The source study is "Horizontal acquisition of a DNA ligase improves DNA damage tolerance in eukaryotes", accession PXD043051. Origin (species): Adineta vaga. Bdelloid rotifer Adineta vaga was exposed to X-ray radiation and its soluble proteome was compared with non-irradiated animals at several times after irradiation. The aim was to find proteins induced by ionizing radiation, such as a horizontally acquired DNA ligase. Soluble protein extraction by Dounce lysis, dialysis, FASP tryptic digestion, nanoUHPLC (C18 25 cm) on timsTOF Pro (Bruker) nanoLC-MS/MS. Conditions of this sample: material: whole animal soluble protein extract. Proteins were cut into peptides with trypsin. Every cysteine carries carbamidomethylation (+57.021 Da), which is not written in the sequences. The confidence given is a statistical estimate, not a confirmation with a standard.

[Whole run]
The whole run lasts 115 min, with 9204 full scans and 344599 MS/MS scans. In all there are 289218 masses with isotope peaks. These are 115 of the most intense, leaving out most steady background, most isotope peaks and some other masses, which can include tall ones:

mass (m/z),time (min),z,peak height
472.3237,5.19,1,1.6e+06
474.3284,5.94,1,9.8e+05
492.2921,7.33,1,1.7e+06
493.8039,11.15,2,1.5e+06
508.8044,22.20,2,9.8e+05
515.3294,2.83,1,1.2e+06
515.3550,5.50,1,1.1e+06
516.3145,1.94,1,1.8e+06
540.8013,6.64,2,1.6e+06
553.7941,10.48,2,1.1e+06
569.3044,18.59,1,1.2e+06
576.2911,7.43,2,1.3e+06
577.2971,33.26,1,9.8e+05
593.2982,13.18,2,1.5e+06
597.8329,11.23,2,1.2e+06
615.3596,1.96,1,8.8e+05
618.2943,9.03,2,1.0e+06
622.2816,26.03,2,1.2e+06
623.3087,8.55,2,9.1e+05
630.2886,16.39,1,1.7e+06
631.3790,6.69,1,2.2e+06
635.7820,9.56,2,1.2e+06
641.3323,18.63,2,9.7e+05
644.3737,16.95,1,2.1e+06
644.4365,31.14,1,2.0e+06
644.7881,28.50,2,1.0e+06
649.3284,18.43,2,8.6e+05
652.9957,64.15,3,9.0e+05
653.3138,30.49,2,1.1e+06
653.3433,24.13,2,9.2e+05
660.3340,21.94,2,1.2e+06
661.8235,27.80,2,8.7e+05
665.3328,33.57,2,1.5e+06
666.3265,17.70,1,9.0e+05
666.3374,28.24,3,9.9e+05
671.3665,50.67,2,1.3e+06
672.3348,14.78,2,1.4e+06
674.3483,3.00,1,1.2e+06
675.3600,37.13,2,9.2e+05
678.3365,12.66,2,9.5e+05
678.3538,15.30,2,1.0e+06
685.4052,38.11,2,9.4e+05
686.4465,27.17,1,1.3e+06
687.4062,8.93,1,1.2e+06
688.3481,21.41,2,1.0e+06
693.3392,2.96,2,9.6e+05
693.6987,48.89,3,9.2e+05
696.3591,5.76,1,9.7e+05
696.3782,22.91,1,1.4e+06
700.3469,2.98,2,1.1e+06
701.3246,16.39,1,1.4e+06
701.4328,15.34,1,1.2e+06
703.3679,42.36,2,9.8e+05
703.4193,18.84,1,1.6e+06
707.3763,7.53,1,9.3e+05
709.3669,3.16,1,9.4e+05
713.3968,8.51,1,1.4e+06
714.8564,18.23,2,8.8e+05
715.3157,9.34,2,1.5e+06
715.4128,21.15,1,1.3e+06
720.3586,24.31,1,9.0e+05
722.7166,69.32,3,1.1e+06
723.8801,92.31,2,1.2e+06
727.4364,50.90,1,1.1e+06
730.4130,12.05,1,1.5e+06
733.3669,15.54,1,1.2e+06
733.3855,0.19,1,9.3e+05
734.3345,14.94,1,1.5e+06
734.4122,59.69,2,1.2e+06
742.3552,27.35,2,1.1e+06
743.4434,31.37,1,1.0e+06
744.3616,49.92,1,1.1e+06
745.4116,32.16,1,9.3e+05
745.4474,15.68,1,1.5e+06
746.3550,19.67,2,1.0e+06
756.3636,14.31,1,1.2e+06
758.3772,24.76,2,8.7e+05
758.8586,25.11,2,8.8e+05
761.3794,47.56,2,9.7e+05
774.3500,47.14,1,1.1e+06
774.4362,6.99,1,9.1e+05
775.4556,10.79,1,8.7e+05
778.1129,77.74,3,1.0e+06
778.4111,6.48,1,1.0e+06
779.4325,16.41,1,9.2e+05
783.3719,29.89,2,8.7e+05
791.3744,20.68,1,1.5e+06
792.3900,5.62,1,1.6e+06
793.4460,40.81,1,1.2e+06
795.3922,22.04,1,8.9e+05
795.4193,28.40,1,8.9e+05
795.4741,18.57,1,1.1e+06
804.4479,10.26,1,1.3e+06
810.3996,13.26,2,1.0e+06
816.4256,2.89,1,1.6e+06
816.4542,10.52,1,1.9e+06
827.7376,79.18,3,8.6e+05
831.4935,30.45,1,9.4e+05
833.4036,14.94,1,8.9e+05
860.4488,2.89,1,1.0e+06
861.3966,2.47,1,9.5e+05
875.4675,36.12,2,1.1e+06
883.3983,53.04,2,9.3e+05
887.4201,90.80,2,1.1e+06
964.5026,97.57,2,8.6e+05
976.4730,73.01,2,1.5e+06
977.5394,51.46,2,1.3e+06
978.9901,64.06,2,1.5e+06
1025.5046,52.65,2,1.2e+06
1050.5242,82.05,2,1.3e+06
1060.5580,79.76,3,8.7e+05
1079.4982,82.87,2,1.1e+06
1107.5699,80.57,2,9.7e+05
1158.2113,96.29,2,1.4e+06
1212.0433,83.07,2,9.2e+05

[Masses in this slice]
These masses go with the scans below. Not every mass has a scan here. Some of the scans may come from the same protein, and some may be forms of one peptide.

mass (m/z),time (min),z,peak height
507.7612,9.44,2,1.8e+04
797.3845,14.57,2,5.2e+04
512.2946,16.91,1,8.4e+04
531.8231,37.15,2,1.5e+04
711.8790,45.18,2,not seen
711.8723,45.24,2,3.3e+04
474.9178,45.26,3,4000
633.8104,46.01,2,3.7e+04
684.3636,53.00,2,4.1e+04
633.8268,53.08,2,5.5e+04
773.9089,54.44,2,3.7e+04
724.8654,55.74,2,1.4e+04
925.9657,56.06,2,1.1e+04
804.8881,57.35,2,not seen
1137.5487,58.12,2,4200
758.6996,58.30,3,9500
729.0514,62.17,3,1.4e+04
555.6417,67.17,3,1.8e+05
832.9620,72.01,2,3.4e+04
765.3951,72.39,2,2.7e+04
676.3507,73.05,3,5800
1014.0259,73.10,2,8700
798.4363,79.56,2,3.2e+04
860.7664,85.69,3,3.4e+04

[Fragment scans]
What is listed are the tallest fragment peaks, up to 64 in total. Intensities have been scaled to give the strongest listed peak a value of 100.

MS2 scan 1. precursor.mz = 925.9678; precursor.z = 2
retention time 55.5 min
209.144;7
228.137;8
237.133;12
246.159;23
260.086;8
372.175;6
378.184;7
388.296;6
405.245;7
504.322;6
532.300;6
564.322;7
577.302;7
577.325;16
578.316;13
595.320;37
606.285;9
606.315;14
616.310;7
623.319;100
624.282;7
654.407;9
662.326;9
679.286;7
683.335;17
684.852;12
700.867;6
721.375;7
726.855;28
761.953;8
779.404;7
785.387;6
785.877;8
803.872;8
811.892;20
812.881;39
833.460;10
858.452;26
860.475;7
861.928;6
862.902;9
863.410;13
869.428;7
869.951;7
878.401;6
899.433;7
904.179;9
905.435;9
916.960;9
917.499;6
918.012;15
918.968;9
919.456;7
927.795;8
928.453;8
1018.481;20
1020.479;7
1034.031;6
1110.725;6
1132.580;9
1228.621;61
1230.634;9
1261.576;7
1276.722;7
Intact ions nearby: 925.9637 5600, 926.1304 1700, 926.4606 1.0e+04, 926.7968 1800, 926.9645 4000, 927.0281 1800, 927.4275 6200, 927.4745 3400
Suggested sequence: ILGDAH[Oxidation]PICPVMLGDAR (confidence 65%)
Protein: 2-amino-3-ketobutyrate coenzyme A ligase, mitochondrial (EDS130_LOCUS6403, A0A813UVK0, Adineta ricciae), if the peptide is right
Annotation:
y2+ 246.159
y6+ 662.326
y8+ 858.452
y9+ 1018.481
y11+ 1228.621
y13++ 726.855
y15++ 812.881
y16++ 869.428
b6+ 623.319
b8+ 833.460
y15-H2O++ 803.872
a6+ 595.320
precursor-H2O++ 916.960

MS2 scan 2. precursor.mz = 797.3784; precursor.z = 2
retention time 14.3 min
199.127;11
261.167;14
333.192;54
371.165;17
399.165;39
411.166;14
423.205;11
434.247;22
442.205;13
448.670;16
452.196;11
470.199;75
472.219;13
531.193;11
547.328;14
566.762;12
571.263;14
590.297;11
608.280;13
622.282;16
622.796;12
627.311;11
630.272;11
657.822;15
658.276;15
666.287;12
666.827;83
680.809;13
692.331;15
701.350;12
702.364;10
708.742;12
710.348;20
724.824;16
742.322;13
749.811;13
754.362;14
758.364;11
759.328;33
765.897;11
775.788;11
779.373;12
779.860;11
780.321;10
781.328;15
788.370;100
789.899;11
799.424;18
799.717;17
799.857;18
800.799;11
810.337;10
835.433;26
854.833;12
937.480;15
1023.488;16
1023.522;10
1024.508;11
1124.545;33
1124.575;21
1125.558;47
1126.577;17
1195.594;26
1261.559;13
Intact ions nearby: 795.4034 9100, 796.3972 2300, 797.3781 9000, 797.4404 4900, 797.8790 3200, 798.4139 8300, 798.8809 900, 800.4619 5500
Suggested sequence: SSSHATSTNSSLTWK (confidence 99%)
Protein: glycerol kinase (OXD698_LOCUS23873, A0A819HCI8, Adineta steineri)
Annotation:
y2+ 333.192
y3+ 434.247
y4+ 547.328
y7+ 835.433
y9+ 1023.522
y10+ 1124.545
y11+ 1195.594
y12++ 666.827
y13++ 710.348
b4+ 399.165
b5+ 470.199
b7+ 658.276
b8+ 759.328
b13+ 1261.559
y12-H2O++ 657.822
y13-H2O++ 701.350
b5-H2O+ 452.196
b8-H2O++ 371.165
b13-H2O++ 622.282
a5+ 442.205
precursor-H2O++ 788.370

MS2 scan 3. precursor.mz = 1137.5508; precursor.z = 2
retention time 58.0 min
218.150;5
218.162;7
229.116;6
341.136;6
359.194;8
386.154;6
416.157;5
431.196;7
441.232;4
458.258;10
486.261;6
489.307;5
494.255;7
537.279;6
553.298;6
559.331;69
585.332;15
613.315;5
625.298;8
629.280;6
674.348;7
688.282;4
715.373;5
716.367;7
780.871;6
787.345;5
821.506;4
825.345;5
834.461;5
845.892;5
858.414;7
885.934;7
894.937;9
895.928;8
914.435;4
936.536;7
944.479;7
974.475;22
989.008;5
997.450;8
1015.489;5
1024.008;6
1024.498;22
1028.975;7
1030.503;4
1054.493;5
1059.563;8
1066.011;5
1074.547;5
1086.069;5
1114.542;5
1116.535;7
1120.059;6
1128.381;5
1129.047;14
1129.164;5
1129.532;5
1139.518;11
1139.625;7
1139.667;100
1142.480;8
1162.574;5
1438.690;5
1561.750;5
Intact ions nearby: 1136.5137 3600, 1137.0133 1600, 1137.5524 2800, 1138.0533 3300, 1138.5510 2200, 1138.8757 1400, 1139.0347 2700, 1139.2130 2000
Suggested sequence: VETGVVEGDEVSVHYDPMIAK (confidence 99%)
Protein: Methylcrotonoyl-CoA carboxylase subunit alpha, mitochondrial (EDS130_LOCUS9910, A0A815JAX2, Adineta ricciae)
Annotation:
y2+ 218.150
y5+ 559.331
y6+ 674.348
y8+ 974.475
y14++ 780.871
y16++ 894.937
y17++ 944.479
b2+ 229.116
b5+ 486.261
b6+ 585.332
b11+ 1114.542
b19++ 1028.975
y16-H2O++ 885.934
b10-H2O+ 997.450
precursor-NH3++ 1129.047
internal HYD 416.157

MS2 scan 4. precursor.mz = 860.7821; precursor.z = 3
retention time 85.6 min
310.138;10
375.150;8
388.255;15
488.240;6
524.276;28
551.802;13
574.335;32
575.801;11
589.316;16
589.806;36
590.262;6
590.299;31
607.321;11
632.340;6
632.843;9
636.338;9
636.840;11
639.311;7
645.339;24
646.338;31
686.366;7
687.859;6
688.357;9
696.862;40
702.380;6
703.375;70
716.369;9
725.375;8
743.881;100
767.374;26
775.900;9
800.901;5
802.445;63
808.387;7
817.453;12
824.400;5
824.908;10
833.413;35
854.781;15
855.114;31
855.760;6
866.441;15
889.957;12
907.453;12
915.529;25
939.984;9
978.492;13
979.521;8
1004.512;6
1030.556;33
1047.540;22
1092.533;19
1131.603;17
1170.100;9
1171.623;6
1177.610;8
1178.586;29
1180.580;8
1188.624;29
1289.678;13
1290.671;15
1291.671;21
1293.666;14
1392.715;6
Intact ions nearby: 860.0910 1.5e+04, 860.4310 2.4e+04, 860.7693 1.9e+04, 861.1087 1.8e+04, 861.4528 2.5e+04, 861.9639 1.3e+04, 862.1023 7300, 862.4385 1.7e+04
Suggested sequence: LQVEHPITEMITGTDLVEWQIK (confidence 99%)
Protein: Methylcrotonoyl-CoA carboxylase subunit alpha, mitochondrial (EDS130_LOCUS9910, A0A815JAX2, Adineta ricciae)
Annotation:
y3+ 388.255
y4+ 574.335
y5+ 703.375
y6+ 802.445
y7+ 915.529
y8+ 1030.556
y9+ 1131.603
y10+ 1188.624
y11+ 1289.678
y11++ 645.339
y20++ 1170.100
b5+ 607.321
b7+ 817.453
b9+ 1047.540
b9++ 524.276
b10+ 1178.586
b11+ 1291.671
b11++ 646.338
b12+ 1392.715
b12++ 696.862
b13++ 725.375
b14++ 775.900
b15++ 833.413
b16++ 889.957
y11-H2O++ 636.338
b6-H2O+ 686.366
b12-H2O++ 687.859
b13-H2O++ 716.369
b15-H2O++ 824.400
precursor-H2O+++ 854.781
precursor-NH3+++ 855.114
precursor++ 1290.671
internal TGTD 375.150
y11-H2O++ 13C 636.840
b12-H2O++ 13C 688.357
b15-H2O++ 13C 824.908

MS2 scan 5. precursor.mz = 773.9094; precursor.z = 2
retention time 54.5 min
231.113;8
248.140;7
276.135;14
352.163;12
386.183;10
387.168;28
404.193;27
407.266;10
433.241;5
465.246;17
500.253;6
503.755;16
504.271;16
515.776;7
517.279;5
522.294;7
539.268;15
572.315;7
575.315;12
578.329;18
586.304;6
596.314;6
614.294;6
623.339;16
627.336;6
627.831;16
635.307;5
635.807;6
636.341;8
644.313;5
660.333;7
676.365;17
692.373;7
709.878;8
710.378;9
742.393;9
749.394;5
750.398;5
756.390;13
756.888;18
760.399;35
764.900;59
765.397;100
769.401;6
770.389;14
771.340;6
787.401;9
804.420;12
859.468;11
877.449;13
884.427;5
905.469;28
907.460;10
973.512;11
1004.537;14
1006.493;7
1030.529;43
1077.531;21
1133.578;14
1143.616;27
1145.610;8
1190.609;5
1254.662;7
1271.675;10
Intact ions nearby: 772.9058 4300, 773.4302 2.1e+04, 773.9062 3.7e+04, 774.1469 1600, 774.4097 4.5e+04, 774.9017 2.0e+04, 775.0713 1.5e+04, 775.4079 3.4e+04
Suggested sequence: QFQLGNVHTDFIK (confidence 99%)
Protein: Methylcrotonoyl-CoA carboxylase subunit alpha, mitochondrial (EDS130_LOCUS9910, A0A815JAX2, Adineta ricciae)
Annotation:
y3+ 407.266
y4+ 522.294
y5+ 623.339
y6+ 760.399
y7+ 859.468
y8+ 973.512
y9+ 1030.529
y9++ 515.776
y10+ 1143.616
y10++ 572.315
y11+ 1271.675
y11++ 636.341
y12++ 709.878
b2+ 276.135
b3+ 404.193
b4+ 517.279
b7+ 787.401
b11++ 644.313
y6-H2O+ 742.393
y11-NH3+ 1254.662
y11-H2O++ 627.336
y11-NH3++ 627.831
b3-H2O+ 386.183
b3-NH3+ 387.168
b4-NH3+ 500.253
b7-H2O+ 769.401
b7-NH3+ 770.389
b11-H2O++ 635.307
a2+ 248.140
precursor-H2O++ 764.900
precursor-NH3++ 765.397
b11-H2O++ 13C 635.807
y12++ 13C 710.378

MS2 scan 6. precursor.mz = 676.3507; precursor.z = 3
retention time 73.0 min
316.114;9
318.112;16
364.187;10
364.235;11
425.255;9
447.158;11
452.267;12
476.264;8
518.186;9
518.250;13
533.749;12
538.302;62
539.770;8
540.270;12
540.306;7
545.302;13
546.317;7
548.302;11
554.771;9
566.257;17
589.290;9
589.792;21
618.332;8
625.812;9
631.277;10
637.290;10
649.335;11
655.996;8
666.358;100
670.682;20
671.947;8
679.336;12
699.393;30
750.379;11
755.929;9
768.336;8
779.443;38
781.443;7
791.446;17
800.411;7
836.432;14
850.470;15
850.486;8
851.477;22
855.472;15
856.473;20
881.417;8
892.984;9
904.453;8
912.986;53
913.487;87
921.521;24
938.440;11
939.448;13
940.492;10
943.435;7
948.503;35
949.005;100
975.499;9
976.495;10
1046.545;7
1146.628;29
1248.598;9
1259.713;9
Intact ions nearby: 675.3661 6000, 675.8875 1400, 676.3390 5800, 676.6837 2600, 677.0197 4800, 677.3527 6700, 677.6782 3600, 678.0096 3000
Suggested sequence: MADEAIHIGPAAALQSYLR (confidence 99%)
Protein: Methylcrotonoyl-CoA carboxylase subunit alpha, mitochondrial (EDS130_LOCUS9910, A0A815JAX2, Adineta ricciae)
Annotation:
y4+ 538.302
y5+ 666.358
y6+ 779.443
y7+ 850.486
y8+ 921.521
y10++ 545.302
y11+ 1146.628
y12+ 1259.713
y16++ 855.472
y17++ 912.986
y18++ 948.503
b3+ 318.112
b4+ 447.158
b6+ 631.277
b7+ 768.336
b8+ 881.417
b9+ 938.440
b10++ 518.250
b12++ 589.290
b13+ 1248.598
y5-NH3+ 649.335
precursor-NH3+++ 670.682
internal ADE 316.114
internal SYL 364.187
internal IHI 364.235
y17++ 13C 913.487

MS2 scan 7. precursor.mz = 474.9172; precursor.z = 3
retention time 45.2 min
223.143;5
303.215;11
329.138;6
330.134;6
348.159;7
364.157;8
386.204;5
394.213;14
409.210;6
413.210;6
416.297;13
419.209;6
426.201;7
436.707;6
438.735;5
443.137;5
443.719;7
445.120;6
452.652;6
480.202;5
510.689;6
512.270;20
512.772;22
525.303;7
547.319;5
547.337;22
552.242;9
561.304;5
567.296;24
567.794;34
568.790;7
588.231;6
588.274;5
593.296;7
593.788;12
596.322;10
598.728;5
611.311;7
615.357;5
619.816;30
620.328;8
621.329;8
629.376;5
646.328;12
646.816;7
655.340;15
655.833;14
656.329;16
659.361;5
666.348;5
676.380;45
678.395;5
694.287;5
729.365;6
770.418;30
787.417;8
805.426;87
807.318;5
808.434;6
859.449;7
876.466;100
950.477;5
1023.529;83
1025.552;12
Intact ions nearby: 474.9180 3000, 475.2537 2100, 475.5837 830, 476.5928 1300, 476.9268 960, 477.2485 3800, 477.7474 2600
Suggested sequence: none found

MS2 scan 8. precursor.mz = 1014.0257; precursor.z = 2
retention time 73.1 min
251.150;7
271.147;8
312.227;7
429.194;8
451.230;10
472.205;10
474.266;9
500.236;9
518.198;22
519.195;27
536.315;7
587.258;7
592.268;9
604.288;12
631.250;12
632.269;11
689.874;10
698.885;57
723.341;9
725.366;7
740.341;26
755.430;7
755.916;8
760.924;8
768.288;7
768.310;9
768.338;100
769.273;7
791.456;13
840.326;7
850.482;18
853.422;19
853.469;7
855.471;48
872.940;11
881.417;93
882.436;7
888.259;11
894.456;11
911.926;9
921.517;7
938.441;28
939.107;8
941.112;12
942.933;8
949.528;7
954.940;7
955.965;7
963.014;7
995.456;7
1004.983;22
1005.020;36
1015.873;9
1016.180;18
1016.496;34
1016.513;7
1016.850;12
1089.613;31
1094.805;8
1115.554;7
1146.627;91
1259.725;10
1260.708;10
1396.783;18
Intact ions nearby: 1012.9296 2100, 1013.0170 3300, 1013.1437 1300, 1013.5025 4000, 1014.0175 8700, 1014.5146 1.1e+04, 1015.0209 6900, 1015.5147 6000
Same neutral mass as scan 6, at another charge and at about the same time. Shared peaks include that scan's b7+, b8+, b9+, y7+, y8+, y11+, y12+ and y16++.
Suggested sequence: MADEAIHIGPAAALQSYLR (confidence 90%)
Protein: Methylcrotonoyl-CoA carboxylase subunit alpha, mitochondrial (EDS130_LOCUS9910, A0A815JAX2, Adineta ricciae)
Annotation:
y7+ 850.482
y8+ 921.517
y10+ 1089.613
y11+ 1146.627
y12+ 1259.725
y13+ 1396.783
y13++ 698.885
y14++ 755.430
y16++ 855.471
b5+ 518.198
b7+ 768.338
b8+ 881.417
b9+ 938.441
y13-H2O++ 689.874
a7+ 740.341
a8+ 853.422
precursor-H2O++ 1005.020
internal IH 251.150
internal EAIH 451.230

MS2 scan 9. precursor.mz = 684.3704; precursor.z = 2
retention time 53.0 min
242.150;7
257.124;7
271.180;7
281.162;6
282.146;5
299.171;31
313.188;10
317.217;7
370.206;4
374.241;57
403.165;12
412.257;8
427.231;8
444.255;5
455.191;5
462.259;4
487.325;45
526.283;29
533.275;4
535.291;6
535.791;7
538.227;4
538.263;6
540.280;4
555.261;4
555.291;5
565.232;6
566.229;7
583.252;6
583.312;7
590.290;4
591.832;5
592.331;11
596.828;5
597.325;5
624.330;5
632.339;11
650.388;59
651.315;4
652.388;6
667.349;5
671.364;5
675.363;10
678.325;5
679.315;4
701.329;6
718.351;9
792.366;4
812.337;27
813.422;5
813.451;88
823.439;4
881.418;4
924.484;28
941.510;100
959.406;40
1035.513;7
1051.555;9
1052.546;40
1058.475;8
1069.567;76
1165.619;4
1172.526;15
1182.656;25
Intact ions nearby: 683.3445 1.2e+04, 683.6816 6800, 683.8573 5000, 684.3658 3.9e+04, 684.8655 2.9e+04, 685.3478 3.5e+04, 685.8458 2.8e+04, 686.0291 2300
Suggested sequence: NALQQYYIGGLK (confidence 99%)
Protein: Methylcrotonoyl-CoA carboxylase subunit alpha, mitochondrial (EDS130_LOCUS9910, A0A815JAX2, Adineta ricciae)
Annotation:
y3+ 317.217
y4+ 374.241
y5+ 487.325
y6+ 650.388
y7+ 813.451
y8+ 941.510
y9+ 1069.567
y9++ 535.291
y10+ 1182.656
y10++ 591.832
b3+ 299.171
b4+ 427.231
b5+ 555.291
b6+ 718.351
b7+ 881.418
y8-NH3+ 924.484
y9-NH3+ 1052.546
y10-NH3+ 1165.619
y10-NH3++ 583.312
b3-H2O+ 281.162
b3-NH3+ 282.146
b5-NH3+ 538.263
b6-NH3+ 701.329
a3+ 271.180
precursor-H2O++ 675.363
internal LQ 242.150
internal QQ 257.124
internal ALQ 313.188
internal LQQ 370.206
internal QYY 455.191
internal LQQY 533.275
internal QQYY 583.252
y9++ 13C 535.791

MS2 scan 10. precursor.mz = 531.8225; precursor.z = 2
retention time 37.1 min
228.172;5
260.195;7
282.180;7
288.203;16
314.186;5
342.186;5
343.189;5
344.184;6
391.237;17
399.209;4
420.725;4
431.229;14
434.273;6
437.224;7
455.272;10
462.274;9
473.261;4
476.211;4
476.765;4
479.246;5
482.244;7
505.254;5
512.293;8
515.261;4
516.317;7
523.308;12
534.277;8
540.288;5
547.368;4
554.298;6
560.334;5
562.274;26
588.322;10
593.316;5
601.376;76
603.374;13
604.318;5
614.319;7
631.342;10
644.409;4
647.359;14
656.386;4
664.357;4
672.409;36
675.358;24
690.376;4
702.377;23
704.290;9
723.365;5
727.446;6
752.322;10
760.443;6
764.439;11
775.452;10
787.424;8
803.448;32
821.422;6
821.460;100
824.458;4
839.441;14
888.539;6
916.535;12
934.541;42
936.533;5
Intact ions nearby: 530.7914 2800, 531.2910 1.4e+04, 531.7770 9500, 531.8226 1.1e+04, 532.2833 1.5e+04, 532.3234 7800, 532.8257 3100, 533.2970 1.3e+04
Suggested sequence: KIGYPIMIK (confidence 99%)
Protein: Methylcrotonoyl-CoA carboxylase subunit alpha, mitochondrial (EDS130_LOCUS9910, A0A815JAX2, Adineta ricciae)
Annotation:
y2+ 260.195
y3+ 391.237
y5+ 601.376
y6+ 764.439
y7+ 821.460
y8+ 934.541
b4+ 462.274
b6+ 672.409
b7+ 803.448
b8+ 916.535
b3-NH3+ 282.180
a4+ 434.273
a7+ 775.452
a8+ 888.539
precursor-NH3++ 523.308
internal PIM 342.186
internal IGYP 431.229
internal PIMI 455.272

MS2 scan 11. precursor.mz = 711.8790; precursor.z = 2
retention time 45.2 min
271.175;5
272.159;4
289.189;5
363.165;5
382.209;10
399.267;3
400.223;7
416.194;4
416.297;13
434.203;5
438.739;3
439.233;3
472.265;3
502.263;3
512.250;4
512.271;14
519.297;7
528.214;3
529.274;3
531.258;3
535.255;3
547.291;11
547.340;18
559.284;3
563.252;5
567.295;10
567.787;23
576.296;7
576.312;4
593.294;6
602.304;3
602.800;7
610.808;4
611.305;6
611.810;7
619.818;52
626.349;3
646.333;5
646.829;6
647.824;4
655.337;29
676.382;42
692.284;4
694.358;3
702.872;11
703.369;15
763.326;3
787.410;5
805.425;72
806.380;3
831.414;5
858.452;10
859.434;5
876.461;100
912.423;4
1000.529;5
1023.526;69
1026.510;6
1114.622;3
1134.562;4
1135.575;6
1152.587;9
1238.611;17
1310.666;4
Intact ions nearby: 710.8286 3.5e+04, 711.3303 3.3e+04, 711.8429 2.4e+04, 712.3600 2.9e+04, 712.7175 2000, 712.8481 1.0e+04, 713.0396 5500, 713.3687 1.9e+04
Suggested sequence: none found

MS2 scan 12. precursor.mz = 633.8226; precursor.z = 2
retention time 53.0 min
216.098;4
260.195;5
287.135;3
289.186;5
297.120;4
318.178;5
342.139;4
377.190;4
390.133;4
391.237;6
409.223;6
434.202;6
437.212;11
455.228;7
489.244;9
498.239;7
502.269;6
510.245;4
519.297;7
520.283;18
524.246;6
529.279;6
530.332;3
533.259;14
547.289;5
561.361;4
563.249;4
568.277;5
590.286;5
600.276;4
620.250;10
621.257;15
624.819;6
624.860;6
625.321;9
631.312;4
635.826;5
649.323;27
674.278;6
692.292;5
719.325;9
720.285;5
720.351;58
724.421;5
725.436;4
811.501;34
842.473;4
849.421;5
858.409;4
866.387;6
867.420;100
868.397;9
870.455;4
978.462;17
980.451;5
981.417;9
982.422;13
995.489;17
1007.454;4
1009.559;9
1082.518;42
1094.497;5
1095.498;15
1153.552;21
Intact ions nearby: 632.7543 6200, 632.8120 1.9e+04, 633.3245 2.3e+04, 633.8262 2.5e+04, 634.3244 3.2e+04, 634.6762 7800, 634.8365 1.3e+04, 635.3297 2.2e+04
Suggested sequence: no reliable match

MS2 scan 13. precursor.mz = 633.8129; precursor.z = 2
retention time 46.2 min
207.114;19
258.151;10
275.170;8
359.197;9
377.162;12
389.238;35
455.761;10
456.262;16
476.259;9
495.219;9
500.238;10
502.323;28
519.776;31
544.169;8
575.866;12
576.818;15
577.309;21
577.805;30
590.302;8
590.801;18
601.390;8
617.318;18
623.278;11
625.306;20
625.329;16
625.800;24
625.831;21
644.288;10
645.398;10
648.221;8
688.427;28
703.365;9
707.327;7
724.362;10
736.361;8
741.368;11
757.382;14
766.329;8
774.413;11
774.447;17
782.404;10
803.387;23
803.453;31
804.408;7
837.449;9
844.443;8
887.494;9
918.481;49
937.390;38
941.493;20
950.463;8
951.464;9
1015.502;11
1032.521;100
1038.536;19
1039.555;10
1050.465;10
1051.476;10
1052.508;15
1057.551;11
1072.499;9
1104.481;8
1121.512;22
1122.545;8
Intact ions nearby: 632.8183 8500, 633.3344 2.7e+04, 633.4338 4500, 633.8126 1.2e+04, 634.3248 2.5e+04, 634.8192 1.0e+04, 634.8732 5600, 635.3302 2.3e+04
Suggested sequence: SFNDDSVLLEK (confidence 99%)
Protein: Methylcrotonoyl-CoA carboxylase subunit alpha, mitochondrial (EDS130_LOCUS9910, A0A815JAX2, Adineta ricciae)
Annotation:
y3+ 389.238
y4+ 502.323
y5+ 601.390
y6+ 688.427
y7+ 803.453
y8+ 918.481
y9+ 1032.521
y10++ 590.302
y9-NH3+ 1015.502
b6-H2O+ 648.221
a2+ 207.114
precursor-NH3++ 625.306

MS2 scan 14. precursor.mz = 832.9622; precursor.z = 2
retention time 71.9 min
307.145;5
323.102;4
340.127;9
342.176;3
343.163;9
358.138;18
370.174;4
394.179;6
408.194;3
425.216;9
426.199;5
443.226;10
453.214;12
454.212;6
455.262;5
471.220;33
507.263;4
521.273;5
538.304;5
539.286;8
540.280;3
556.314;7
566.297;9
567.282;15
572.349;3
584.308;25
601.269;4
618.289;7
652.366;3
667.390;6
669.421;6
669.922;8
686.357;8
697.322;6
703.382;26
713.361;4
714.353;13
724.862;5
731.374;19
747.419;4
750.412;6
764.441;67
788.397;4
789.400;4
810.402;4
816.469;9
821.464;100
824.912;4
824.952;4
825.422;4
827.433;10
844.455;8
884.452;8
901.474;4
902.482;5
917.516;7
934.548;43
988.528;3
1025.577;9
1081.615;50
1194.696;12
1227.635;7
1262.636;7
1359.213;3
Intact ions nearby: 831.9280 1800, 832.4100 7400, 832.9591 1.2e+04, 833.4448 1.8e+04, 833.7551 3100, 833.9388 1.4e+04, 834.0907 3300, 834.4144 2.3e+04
Suggested sequence: ENNLIFIGPPPNAIR (confidence 99%)
Protein: Methylcrotonoyl-CoA carboxylase subunit alpha, mitochondrial (EDS130_LOCUS9910, A0A815JAX2, Adineta ricciae)
Annotation:
y6+ 667.390
y7+ 764.441
y8+ 821.464
y9+ 934.548
y10+ 1081.615
y11+ 1194.696
b3+ 358.138
b4+ 471.220
b5+ 584.308
b6+ 731.374
b7+ 844.455
b8+ 901.474
y7-NH3+ 747.419
y9-NH3+ 917.516
b3-H2O+ 340.127
b4-H2O+ 453.214
b5-H2O+ 566.297
b5-NH3+ 567.282
b6-H2O+ 713.361
b6-NH3+ 714.353
b7-NH3+ 827.433
b8-NH3+ 884.452
a4+ 443.226
a6+ 703.382
internal NNL 342.176
internal NNLI 455.262

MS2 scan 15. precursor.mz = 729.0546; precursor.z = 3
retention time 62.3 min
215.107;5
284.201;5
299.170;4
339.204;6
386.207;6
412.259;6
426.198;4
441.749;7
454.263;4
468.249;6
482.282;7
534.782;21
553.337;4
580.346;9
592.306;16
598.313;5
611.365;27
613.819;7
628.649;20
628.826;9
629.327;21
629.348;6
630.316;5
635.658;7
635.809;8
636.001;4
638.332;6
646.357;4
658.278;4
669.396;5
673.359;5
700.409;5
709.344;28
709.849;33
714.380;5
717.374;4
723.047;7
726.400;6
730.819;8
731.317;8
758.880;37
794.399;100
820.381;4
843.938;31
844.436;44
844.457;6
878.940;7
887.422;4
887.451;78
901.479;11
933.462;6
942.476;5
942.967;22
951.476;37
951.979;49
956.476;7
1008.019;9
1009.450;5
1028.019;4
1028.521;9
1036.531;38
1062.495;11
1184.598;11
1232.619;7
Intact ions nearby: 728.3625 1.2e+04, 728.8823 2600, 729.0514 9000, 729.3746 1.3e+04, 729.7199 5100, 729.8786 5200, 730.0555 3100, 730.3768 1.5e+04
Suggested sequence: LGLQSVAVFSDADRDSLHVR (confidence 99%)
Protein: Methylcrotonoyl-CoA carboxylase subunit alpha, mitochondrial (EDS130_LOCUS9910, A0A815JAX2, Adineta ricciae)
Annotation:
y5+ 611.365
y6+ 726.400
y7++ 441.749
y9++ 534.782
y11++ 635.809
y12++ 709.344
y13++ 758.880
y14++ 794.399
y15++ 843.938
y16++ 887.451
y17++ 951.476
y18++ 1008.019
y19++ 1036.531
b3+ 284.201
b4+ 412.259
b7+ 669.396
b18++ 956.476
y17-H2O++ 942.476
y17-NH3++ 942.967
y19-NH3++ 1028.019
b6-H2O+ 580.346
b17-H2O++ 878.940
precursor-H2O+++ 723.047
internal GLQ 299.170
internal GLQS 386.207
y12++ 13C 709.849
y15++ 13C 844.436
y17++ 13C 951.979
y19-NH3++ 13C 1028.521

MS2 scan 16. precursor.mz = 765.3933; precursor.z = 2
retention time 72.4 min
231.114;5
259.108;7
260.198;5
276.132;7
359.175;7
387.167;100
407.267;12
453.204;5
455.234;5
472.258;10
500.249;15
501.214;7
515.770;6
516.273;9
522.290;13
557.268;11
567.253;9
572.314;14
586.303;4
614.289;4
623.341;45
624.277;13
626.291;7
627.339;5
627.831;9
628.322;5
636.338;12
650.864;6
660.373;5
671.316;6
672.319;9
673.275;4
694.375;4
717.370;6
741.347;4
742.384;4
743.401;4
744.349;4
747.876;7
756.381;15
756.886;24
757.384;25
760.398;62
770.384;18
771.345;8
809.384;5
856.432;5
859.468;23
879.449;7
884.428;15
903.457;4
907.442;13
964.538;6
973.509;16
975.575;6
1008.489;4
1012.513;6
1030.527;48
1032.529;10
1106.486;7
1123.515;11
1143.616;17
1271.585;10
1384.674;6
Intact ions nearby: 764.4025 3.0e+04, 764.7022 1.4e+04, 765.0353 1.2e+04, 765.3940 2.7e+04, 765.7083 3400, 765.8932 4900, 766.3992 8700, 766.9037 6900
Against scan 5, this peptide measures about 17.03 Da lighter. The peaks in common include scan 5's y6+, y7+, y8+, y9+, y9++, y10+, y10++ and y11++. Shifted by that mass: that scan's b2+ to 259.108, b3+ to 387.167, b4+ to 500.249, b7+ to 770.384.
Suggested sequence: [Gln->pyro-Glu]-QFQLGNVHTDFIK (confidence 99%)
Protein: Methylcrotonoyl-CoA carboxylase subunit alpha, mitochondrial (EDS130_LOCUS9910, A0A815JAX2, Adineta ricciae)
Annotation:
y2+ 260.198
y3+ 407.267
y4+ 522.290
y5+ 623.341
y6+ 760.398
y7+ 859.468
y8+ 973.509
y9+ 1030.527
y9++ 515.770
y10+ 1143.616
y10++ 572.314
y11++ 636.338
b2+ 259.108
b3+ 387.167
b4+ 500.249
b5+ 557.268
b6+ 671.316
b7+ 770.384
b8+ 907.442
b9+ 1008.489
b10+ 1123.515
y6-H2O+ 742.384
y9-H2O+ 1012.513
y11-H2O++ 627.339
y11-NH3++ 627.831
b10-NH3+ 1106.486
a2+ 231.114
a3+ 359.175
a4+ 472.258
a8+ 879.449
precursor-H2O++ 756.381
precursor-NH3++ 756.886
internal FQ 276.132
precursor-NH3++ 13C 757.384

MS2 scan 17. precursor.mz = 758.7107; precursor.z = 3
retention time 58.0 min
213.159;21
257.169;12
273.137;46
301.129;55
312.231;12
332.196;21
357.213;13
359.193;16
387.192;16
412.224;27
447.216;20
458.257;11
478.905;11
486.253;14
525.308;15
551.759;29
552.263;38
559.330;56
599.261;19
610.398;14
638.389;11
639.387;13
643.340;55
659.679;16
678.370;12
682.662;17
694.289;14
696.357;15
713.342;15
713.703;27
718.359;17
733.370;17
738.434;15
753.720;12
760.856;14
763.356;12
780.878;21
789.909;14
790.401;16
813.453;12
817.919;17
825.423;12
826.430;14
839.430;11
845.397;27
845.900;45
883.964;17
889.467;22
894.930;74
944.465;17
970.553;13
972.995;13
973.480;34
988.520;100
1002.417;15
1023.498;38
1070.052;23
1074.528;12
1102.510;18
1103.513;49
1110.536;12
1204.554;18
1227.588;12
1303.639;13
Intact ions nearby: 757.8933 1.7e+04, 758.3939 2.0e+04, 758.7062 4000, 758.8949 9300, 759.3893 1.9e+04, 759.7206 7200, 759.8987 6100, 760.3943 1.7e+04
Same neutral mass as scan 3, at another charge and at about the same time. The peaks in common include scan 3's b5+, y5+, y14++, y16++ and y17++.
Suggested sequence: VETGVVEGDEVSVHYDPMIAK (confidence 90%)
Protein: Methylcrotonoyl-CoA carboxylase subunit alpha, mitochondrial (EDS130_LOCUS9910, A0A815JAX2, Adineta ricciae)
Annotation:
y5+ 559.330
y14++ 780.878
y15++ 845.397
y16++ 894.930
y17++ 944.465
y19++ 1023.498
b4+ 387.192
b5+ 486.253
b7-H2O+ 696.357
a4+ 359.193
y15++ 13C 845.900

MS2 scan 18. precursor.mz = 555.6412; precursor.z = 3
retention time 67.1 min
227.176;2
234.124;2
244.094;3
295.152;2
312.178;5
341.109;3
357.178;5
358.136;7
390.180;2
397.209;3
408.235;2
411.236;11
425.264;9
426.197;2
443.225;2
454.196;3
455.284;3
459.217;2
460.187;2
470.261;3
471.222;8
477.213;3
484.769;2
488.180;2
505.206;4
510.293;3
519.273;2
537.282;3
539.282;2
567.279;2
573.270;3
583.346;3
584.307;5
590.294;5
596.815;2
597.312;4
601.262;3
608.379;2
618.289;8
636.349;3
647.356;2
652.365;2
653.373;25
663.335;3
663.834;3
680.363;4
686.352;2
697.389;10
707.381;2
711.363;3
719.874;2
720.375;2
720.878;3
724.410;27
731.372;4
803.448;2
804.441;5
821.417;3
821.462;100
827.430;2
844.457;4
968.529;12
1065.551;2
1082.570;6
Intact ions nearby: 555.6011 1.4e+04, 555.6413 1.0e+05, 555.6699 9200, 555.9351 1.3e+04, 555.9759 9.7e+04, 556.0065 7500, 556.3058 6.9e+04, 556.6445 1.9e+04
Suggested sequence: ENNLIFIGPPPNAIR (confidence 50%) / ENNLIFIPGPPNAIR (confidence 35%)
Two adjacent residues could be the other way round.
Protein: Methylcrotonoyl-CoA carboxylase subunit alpha, mitochondrial (EDS130_LOCUS9910, A0A815JAX2, Adineta ricciae), if the peptide is right
Annotation (first sequence):
y8+ 821.462
y8++ 411.236
b2+ 244.094
b3+ 358.136
b4+ 471.222
b5+ 584.307
b6+ 731.372
b7+ 844.457
y8-NH3+ 804.441
b3-NH3+ 341.109
b4-NH3+ 454.196
b5-NH3+ 567.279
b7-NH3+ 827.430
a4+ 443.225
internal LI 227.176

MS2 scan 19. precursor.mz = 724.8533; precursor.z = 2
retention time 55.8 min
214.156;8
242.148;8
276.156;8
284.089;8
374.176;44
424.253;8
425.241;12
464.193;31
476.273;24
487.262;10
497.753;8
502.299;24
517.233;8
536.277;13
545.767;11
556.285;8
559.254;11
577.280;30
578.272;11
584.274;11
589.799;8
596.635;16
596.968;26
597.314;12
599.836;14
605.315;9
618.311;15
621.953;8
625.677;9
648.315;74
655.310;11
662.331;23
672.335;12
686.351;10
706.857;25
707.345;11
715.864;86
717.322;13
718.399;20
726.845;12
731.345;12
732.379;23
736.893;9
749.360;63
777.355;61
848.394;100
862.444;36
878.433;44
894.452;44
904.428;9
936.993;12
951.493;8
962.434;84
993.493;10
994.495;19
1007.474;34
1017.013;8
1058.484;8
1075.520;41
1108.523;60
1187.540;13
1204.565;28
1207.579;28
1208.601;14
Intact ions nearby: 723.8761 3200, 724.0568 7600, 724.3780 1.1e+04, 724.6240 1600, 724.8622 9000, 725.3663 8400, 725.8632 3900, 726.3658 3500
Suggested sequence: LMELNAEALECR (confidence 99%)
Protein: Death domain-containing protein (EDS130_LOCUS2885, A0A813Q641, Adineta ricciae)
Annotation:
y3+ 464.193
y4+ 577.280
y5+ 648.315
y6+ 777.355
y7+ 848.394
y8+ 962.434
y9+ 1075.520
y10+ 1204.565
b3+ 374.176
b4+ 487.262
b6+ 672.335
y9-NH3+ 1058.484
y10-NH3+ 1187.540
b5-NH3+ 584.274
b6-NH3+ 655.310

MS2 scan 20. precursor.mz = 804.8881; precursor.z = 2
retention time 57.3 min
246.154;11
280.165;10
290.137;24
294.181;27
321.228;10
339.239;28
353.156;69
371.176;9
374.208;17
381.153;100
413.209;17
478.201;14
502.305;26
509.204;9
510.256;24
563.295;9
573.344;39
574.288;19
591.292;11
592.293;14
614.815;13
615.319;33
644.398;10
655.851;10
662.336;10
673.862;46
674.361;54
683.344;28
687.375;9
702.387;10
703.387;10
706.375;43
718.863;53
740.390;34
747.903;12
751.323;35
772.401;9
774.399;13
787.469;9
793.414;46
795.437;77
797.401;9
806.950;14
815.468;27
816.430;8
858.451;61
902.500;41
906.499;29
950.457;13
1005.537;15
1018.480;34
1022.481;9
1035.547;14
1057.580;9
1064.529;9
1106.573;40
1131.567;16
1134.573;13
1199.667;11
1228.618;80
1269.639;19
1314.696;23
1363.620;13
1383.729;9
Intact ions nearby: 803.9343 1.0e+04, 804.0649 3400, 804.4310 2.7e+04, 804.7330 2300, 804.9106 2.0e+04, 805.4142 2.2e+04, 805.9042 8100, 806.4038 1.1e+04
Suggested sequence: GDAHPICPVMLGDAR (confidence 99%)
Protein: 2-amino-3-ketobutyrate coenzyme A ligase, mitochondrial (EDS130_LOCUS6403, A0A813UVK0, Adineta ricciae)
Annotation:
y2+ 246.154
y6+ 662.336
y8+ 858.451
y9+ 1018.480
y10+ 1131.567
y11+ 1228.618
y11++ 614.815
y12++ 683.344
y13++ 718.863
b4+ 381.153
b5+ 478.201
b6+ 591.292
b7+ 751.323
b13+ 1363.620
a4+ 353.156
a6+ 563.295
internal PIC 371.176

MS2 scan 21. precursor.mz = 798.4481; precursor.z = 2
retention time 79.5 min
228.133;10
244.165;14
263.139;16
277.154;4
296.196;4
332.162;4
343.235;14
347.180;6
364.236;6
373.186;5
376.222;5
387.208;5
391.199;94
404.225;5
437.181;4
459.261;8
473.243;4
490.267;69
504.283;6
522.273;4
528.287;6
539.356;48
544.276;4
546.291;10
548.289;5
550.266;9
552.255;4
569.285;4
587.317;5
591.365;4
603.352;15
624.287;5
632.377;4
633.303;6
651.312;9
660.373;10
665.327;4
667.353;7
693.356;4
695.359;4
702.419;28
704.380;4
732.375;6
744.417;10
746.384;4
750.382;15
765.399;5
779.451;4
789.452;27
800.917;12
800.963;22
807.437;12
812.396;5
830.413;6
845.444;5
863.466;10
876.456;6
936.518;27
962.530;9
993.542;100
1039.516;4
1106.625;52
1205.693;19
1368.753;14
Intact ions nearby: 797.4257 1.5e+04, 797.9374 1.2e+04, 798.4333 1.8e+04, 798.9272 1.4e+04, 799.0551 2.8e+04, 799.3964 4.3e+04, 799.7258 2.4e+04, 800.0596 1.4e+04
Suggested sequence: NIYVIGFSYPVVPK (confidence 99%)
Protein: 2-amino-3-ketobutyrate coenzyme A ligase, mitochondrial (EDS130_LOCUS6403, A0A813UVK0, Adineta ricciae)
Annotation:
y2+ 244.165
y3+ 343.235
y5+ 539.356
y6+ 702.419
y7+ 789.452
y8+ 936.518
y9+ 993.542
y10+ 1106.625
y11+ 1205.693
y12+ 1368.753
b2+ 228.133
b3+ 391.199
b4+ 490.267
b5+ 603.352
b6+ 660.373
b7+ 807.437
b3-H2O+ 373.186
b4-NH3+ 473.243
b8-H2O+ 876.456
b9-H2O+ 1039.516
a6+ 632.377
a7+ 779.451
internal YV 263.139
internal IY 277.154
internal PVV 296.196
internal IYV 376.222
internal YPVV 459.261

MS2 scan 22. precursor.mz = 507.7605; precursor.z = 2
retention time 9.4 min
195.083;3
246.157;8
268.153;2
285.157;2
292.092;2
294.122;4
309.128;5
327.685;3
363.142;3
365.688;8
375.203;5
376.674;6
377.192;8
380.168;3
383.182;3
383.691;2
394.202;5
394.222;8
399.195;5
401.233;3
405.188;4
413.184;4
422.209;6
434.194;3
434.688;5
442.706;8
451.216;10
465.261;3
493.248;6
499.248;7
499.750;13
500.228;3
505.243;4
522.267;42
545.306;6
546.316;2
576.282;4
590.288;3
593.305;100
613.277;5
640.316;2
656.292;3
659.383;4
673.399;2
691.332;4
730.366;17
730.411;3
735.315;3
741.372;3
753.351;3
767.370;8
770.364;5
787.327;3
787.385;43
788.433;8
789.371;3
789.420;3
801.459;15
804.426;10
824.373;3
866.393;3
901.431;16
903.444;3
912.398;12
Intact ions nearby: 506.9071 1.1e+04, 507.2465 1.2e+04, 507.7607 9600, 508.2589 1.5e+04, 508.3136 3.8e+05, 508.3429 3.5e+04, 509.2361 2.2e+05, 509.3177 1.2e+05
Suggested sequence: LNGHAFEAR (confidence 99%)
Protein: a variant or close relative of Methylcrotonoyl-CoA carboxylase subunit alpha, mitochondrial (EDS130_LOCUS9910, A0A815JAX2, Adineta ricciae)
Annotation:
y2+ 246.157
y3+ 375.203
y4+ 522.267
y5+ 593.305
y6+ 730.366
y6++ 365.688
y7+ 787.385
y7++ 394.202
y8+ 901.431
y8++ 451.216
b3+ 285.157
b4+ 422.209
b5+ 493.248
b6+ 640.316
y4-NH3+ 505.243
y5-NH3+ 576.282
y7-NH3+ 770.364
y8-NH3++ 442.706
b4-NH3+ 405.188
b7-NH3++ 376.674
a4+ 394.222
a5+ 465.261
precursor-NH3++ 499.248
internal NGHA 380.168

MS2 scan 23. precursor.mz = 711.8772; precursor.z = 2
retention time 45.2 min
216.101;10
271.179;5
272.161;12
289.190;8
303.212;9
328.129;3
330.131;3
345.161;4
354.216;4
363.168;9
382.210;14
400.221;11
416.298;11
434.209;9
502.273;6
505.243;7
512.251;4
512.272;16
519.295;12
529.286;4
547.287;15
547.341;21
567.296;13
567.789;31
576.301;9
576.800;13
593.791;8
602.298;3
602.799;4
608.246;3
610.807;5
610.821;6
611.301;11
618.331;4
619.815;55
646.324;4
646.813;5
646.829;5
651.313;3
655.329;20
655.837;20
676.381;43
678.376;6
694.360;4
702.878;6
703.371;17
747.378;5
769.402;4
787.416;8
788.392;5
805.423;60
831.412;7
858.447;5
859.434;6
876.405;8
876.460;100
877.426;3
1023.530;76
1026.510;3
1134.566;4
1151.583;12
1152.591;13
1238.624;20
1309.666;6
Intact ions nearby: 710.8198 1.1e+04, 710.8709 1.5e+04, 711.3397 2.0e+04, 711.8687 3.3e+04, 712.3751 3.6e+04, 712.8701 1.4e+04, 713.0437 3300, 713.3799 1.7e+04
Suggested sequence: no peptide assigned

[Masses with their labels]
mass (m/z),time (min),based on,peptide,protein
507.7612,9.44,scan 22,LNGHAFEAR,"a variant or close relative of Methylcrotonoyl-CoA carboxylase subunit alpha, mitochondrial (A0A815JAX2)"
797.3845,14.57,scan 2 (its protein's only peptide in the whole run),SSSHATSTNSSLTWK,glycerol kinase (A0A819HCI8) (rests on one peptide)
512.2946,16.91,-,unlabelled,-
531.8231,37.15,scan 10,KIGYPIMIK,"Methylcrotonoyl-CoA carboxylase subunit alpha, mitochondrial (A0A815JAX2)"
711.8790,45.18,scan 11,unlabelled,-
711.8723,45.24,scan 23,unlabelled,-
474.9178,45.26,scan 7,unlabelled,-
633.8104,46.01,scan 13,SFNDDSVLLEK,"Methylcrotonoyl-CoA carboxylase subunit alpha, mitochondrial (A0A815JAX2)"
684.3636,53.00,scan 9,NALQQYYIGGLK,"Methylcrotonoyl-CoA carboxylase subunit alpha, mitochondrial (A0A815JAX2)"
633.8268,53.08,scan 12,unlabelled,-
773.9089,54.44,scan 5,QFQLGNVHTDFIK,"Methylcrotonoyl-CoA carboxylase subunit alpha, mitochondrial (A0A815JAX2)"
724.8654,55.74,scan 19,LMELNAEALECR,Death domain-containing protein (A0A813Q641)
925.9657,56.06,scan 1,ILGDAH[Oxidation]PICPVMLGDAR (uncertain),"2-amino-3-ketobutyrate coenzyme A ligase, mitochondrial (A0A813UVK0), if the peptide is right"
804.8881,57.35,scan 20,GDAHPICPVMLGDAR,"2-amino-3-ketobutyrate coenzyme A ligase, mitochondrial (A0A813UVK0)"
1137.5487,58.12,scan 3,VETGVVEGDEVSVHYDPMIAK,"Methylcrotonoyl-CoA carboxylase subunit alpha, mitochondrial (A0A815JAX2)"
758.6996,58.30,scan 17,VETGVVEGDEVSVHYDPMIAK,"Methylcrotonoyl-CoA carboxylase subunit alpha, mitochondrial (A0A815JAX2)"
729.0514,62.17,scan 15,LGLQSVAVFSDADRDSLHVR,"Methylcrotonoyl-CoA carboxylase subunit alpha, mitochondrial (A0A815JAX2)"
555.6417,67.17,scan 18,ENNLIFIGPPPNAIR (only a guess),"Methylcrotonoyl-CoA carboxylase subunit alpha, mitochondrial (A0A815JAX2), if the peptide is right"
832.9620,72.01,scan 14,ENNLIFIGPPPNAIR,"Methylcrotonoyl-CoA carboxylase subunit alpha, mitochondrial (A0A815JAX2)"
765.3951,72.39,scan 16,[Gln->pyro-Glu]-QFQLGNVHTDFIK,"Methylcrotonoyl-CoA carboxylase subunit alpha, mitochondrial (A0A815JAX2)"
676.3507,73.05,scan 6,MADEAIHIGPAAALQSYLR,"Methylcrotonoyl-CoA carboxylase subunit alpha, mitochondrial (A0A815JAX2)"
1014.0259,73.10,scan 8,MADEAIHIGPAAALQSYLR,"Methylcrotonoyl-CoA carboxylase subunit alpha, mitochondrial (A0A815JAX2)"
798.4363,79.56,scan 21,NIYVIGFSYPVVPK,"2-amino-3-ketobutyrate coenzyme A ligase, mitochondrial (A0A813UVK0)"
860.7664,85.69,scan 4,LQVEHPITEMITGTDLVEWQIK,"Methylcrotonoyl-CoA carboxylase subunit alpha, mitochondrial (A0A815JAX2)"

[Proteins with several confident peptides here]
- Scans 3, 4, 5, 6, 8, 9, 10, 13, 14, 15, 16, 17 and 22: 10 peptides of Methylcrotonoyl-CoA carboxylase subunit alpha, mitochondrial (EDS130_LOCUS9910, A0A815JAX2, Adineta ricciae) or of its close relatives. Scan 18 may belong here too.
- Scans 20 and 21: 2 peptides of 2-amino-3-ketobutyrate coenzyme A ligase, mitochondrial (EDS130_LOCUS6403, A0A813UVK0, Adineta ricciae). These scans cover residues 348-362 and 375-388 of its 508 residues. Scan 1 may belong here too.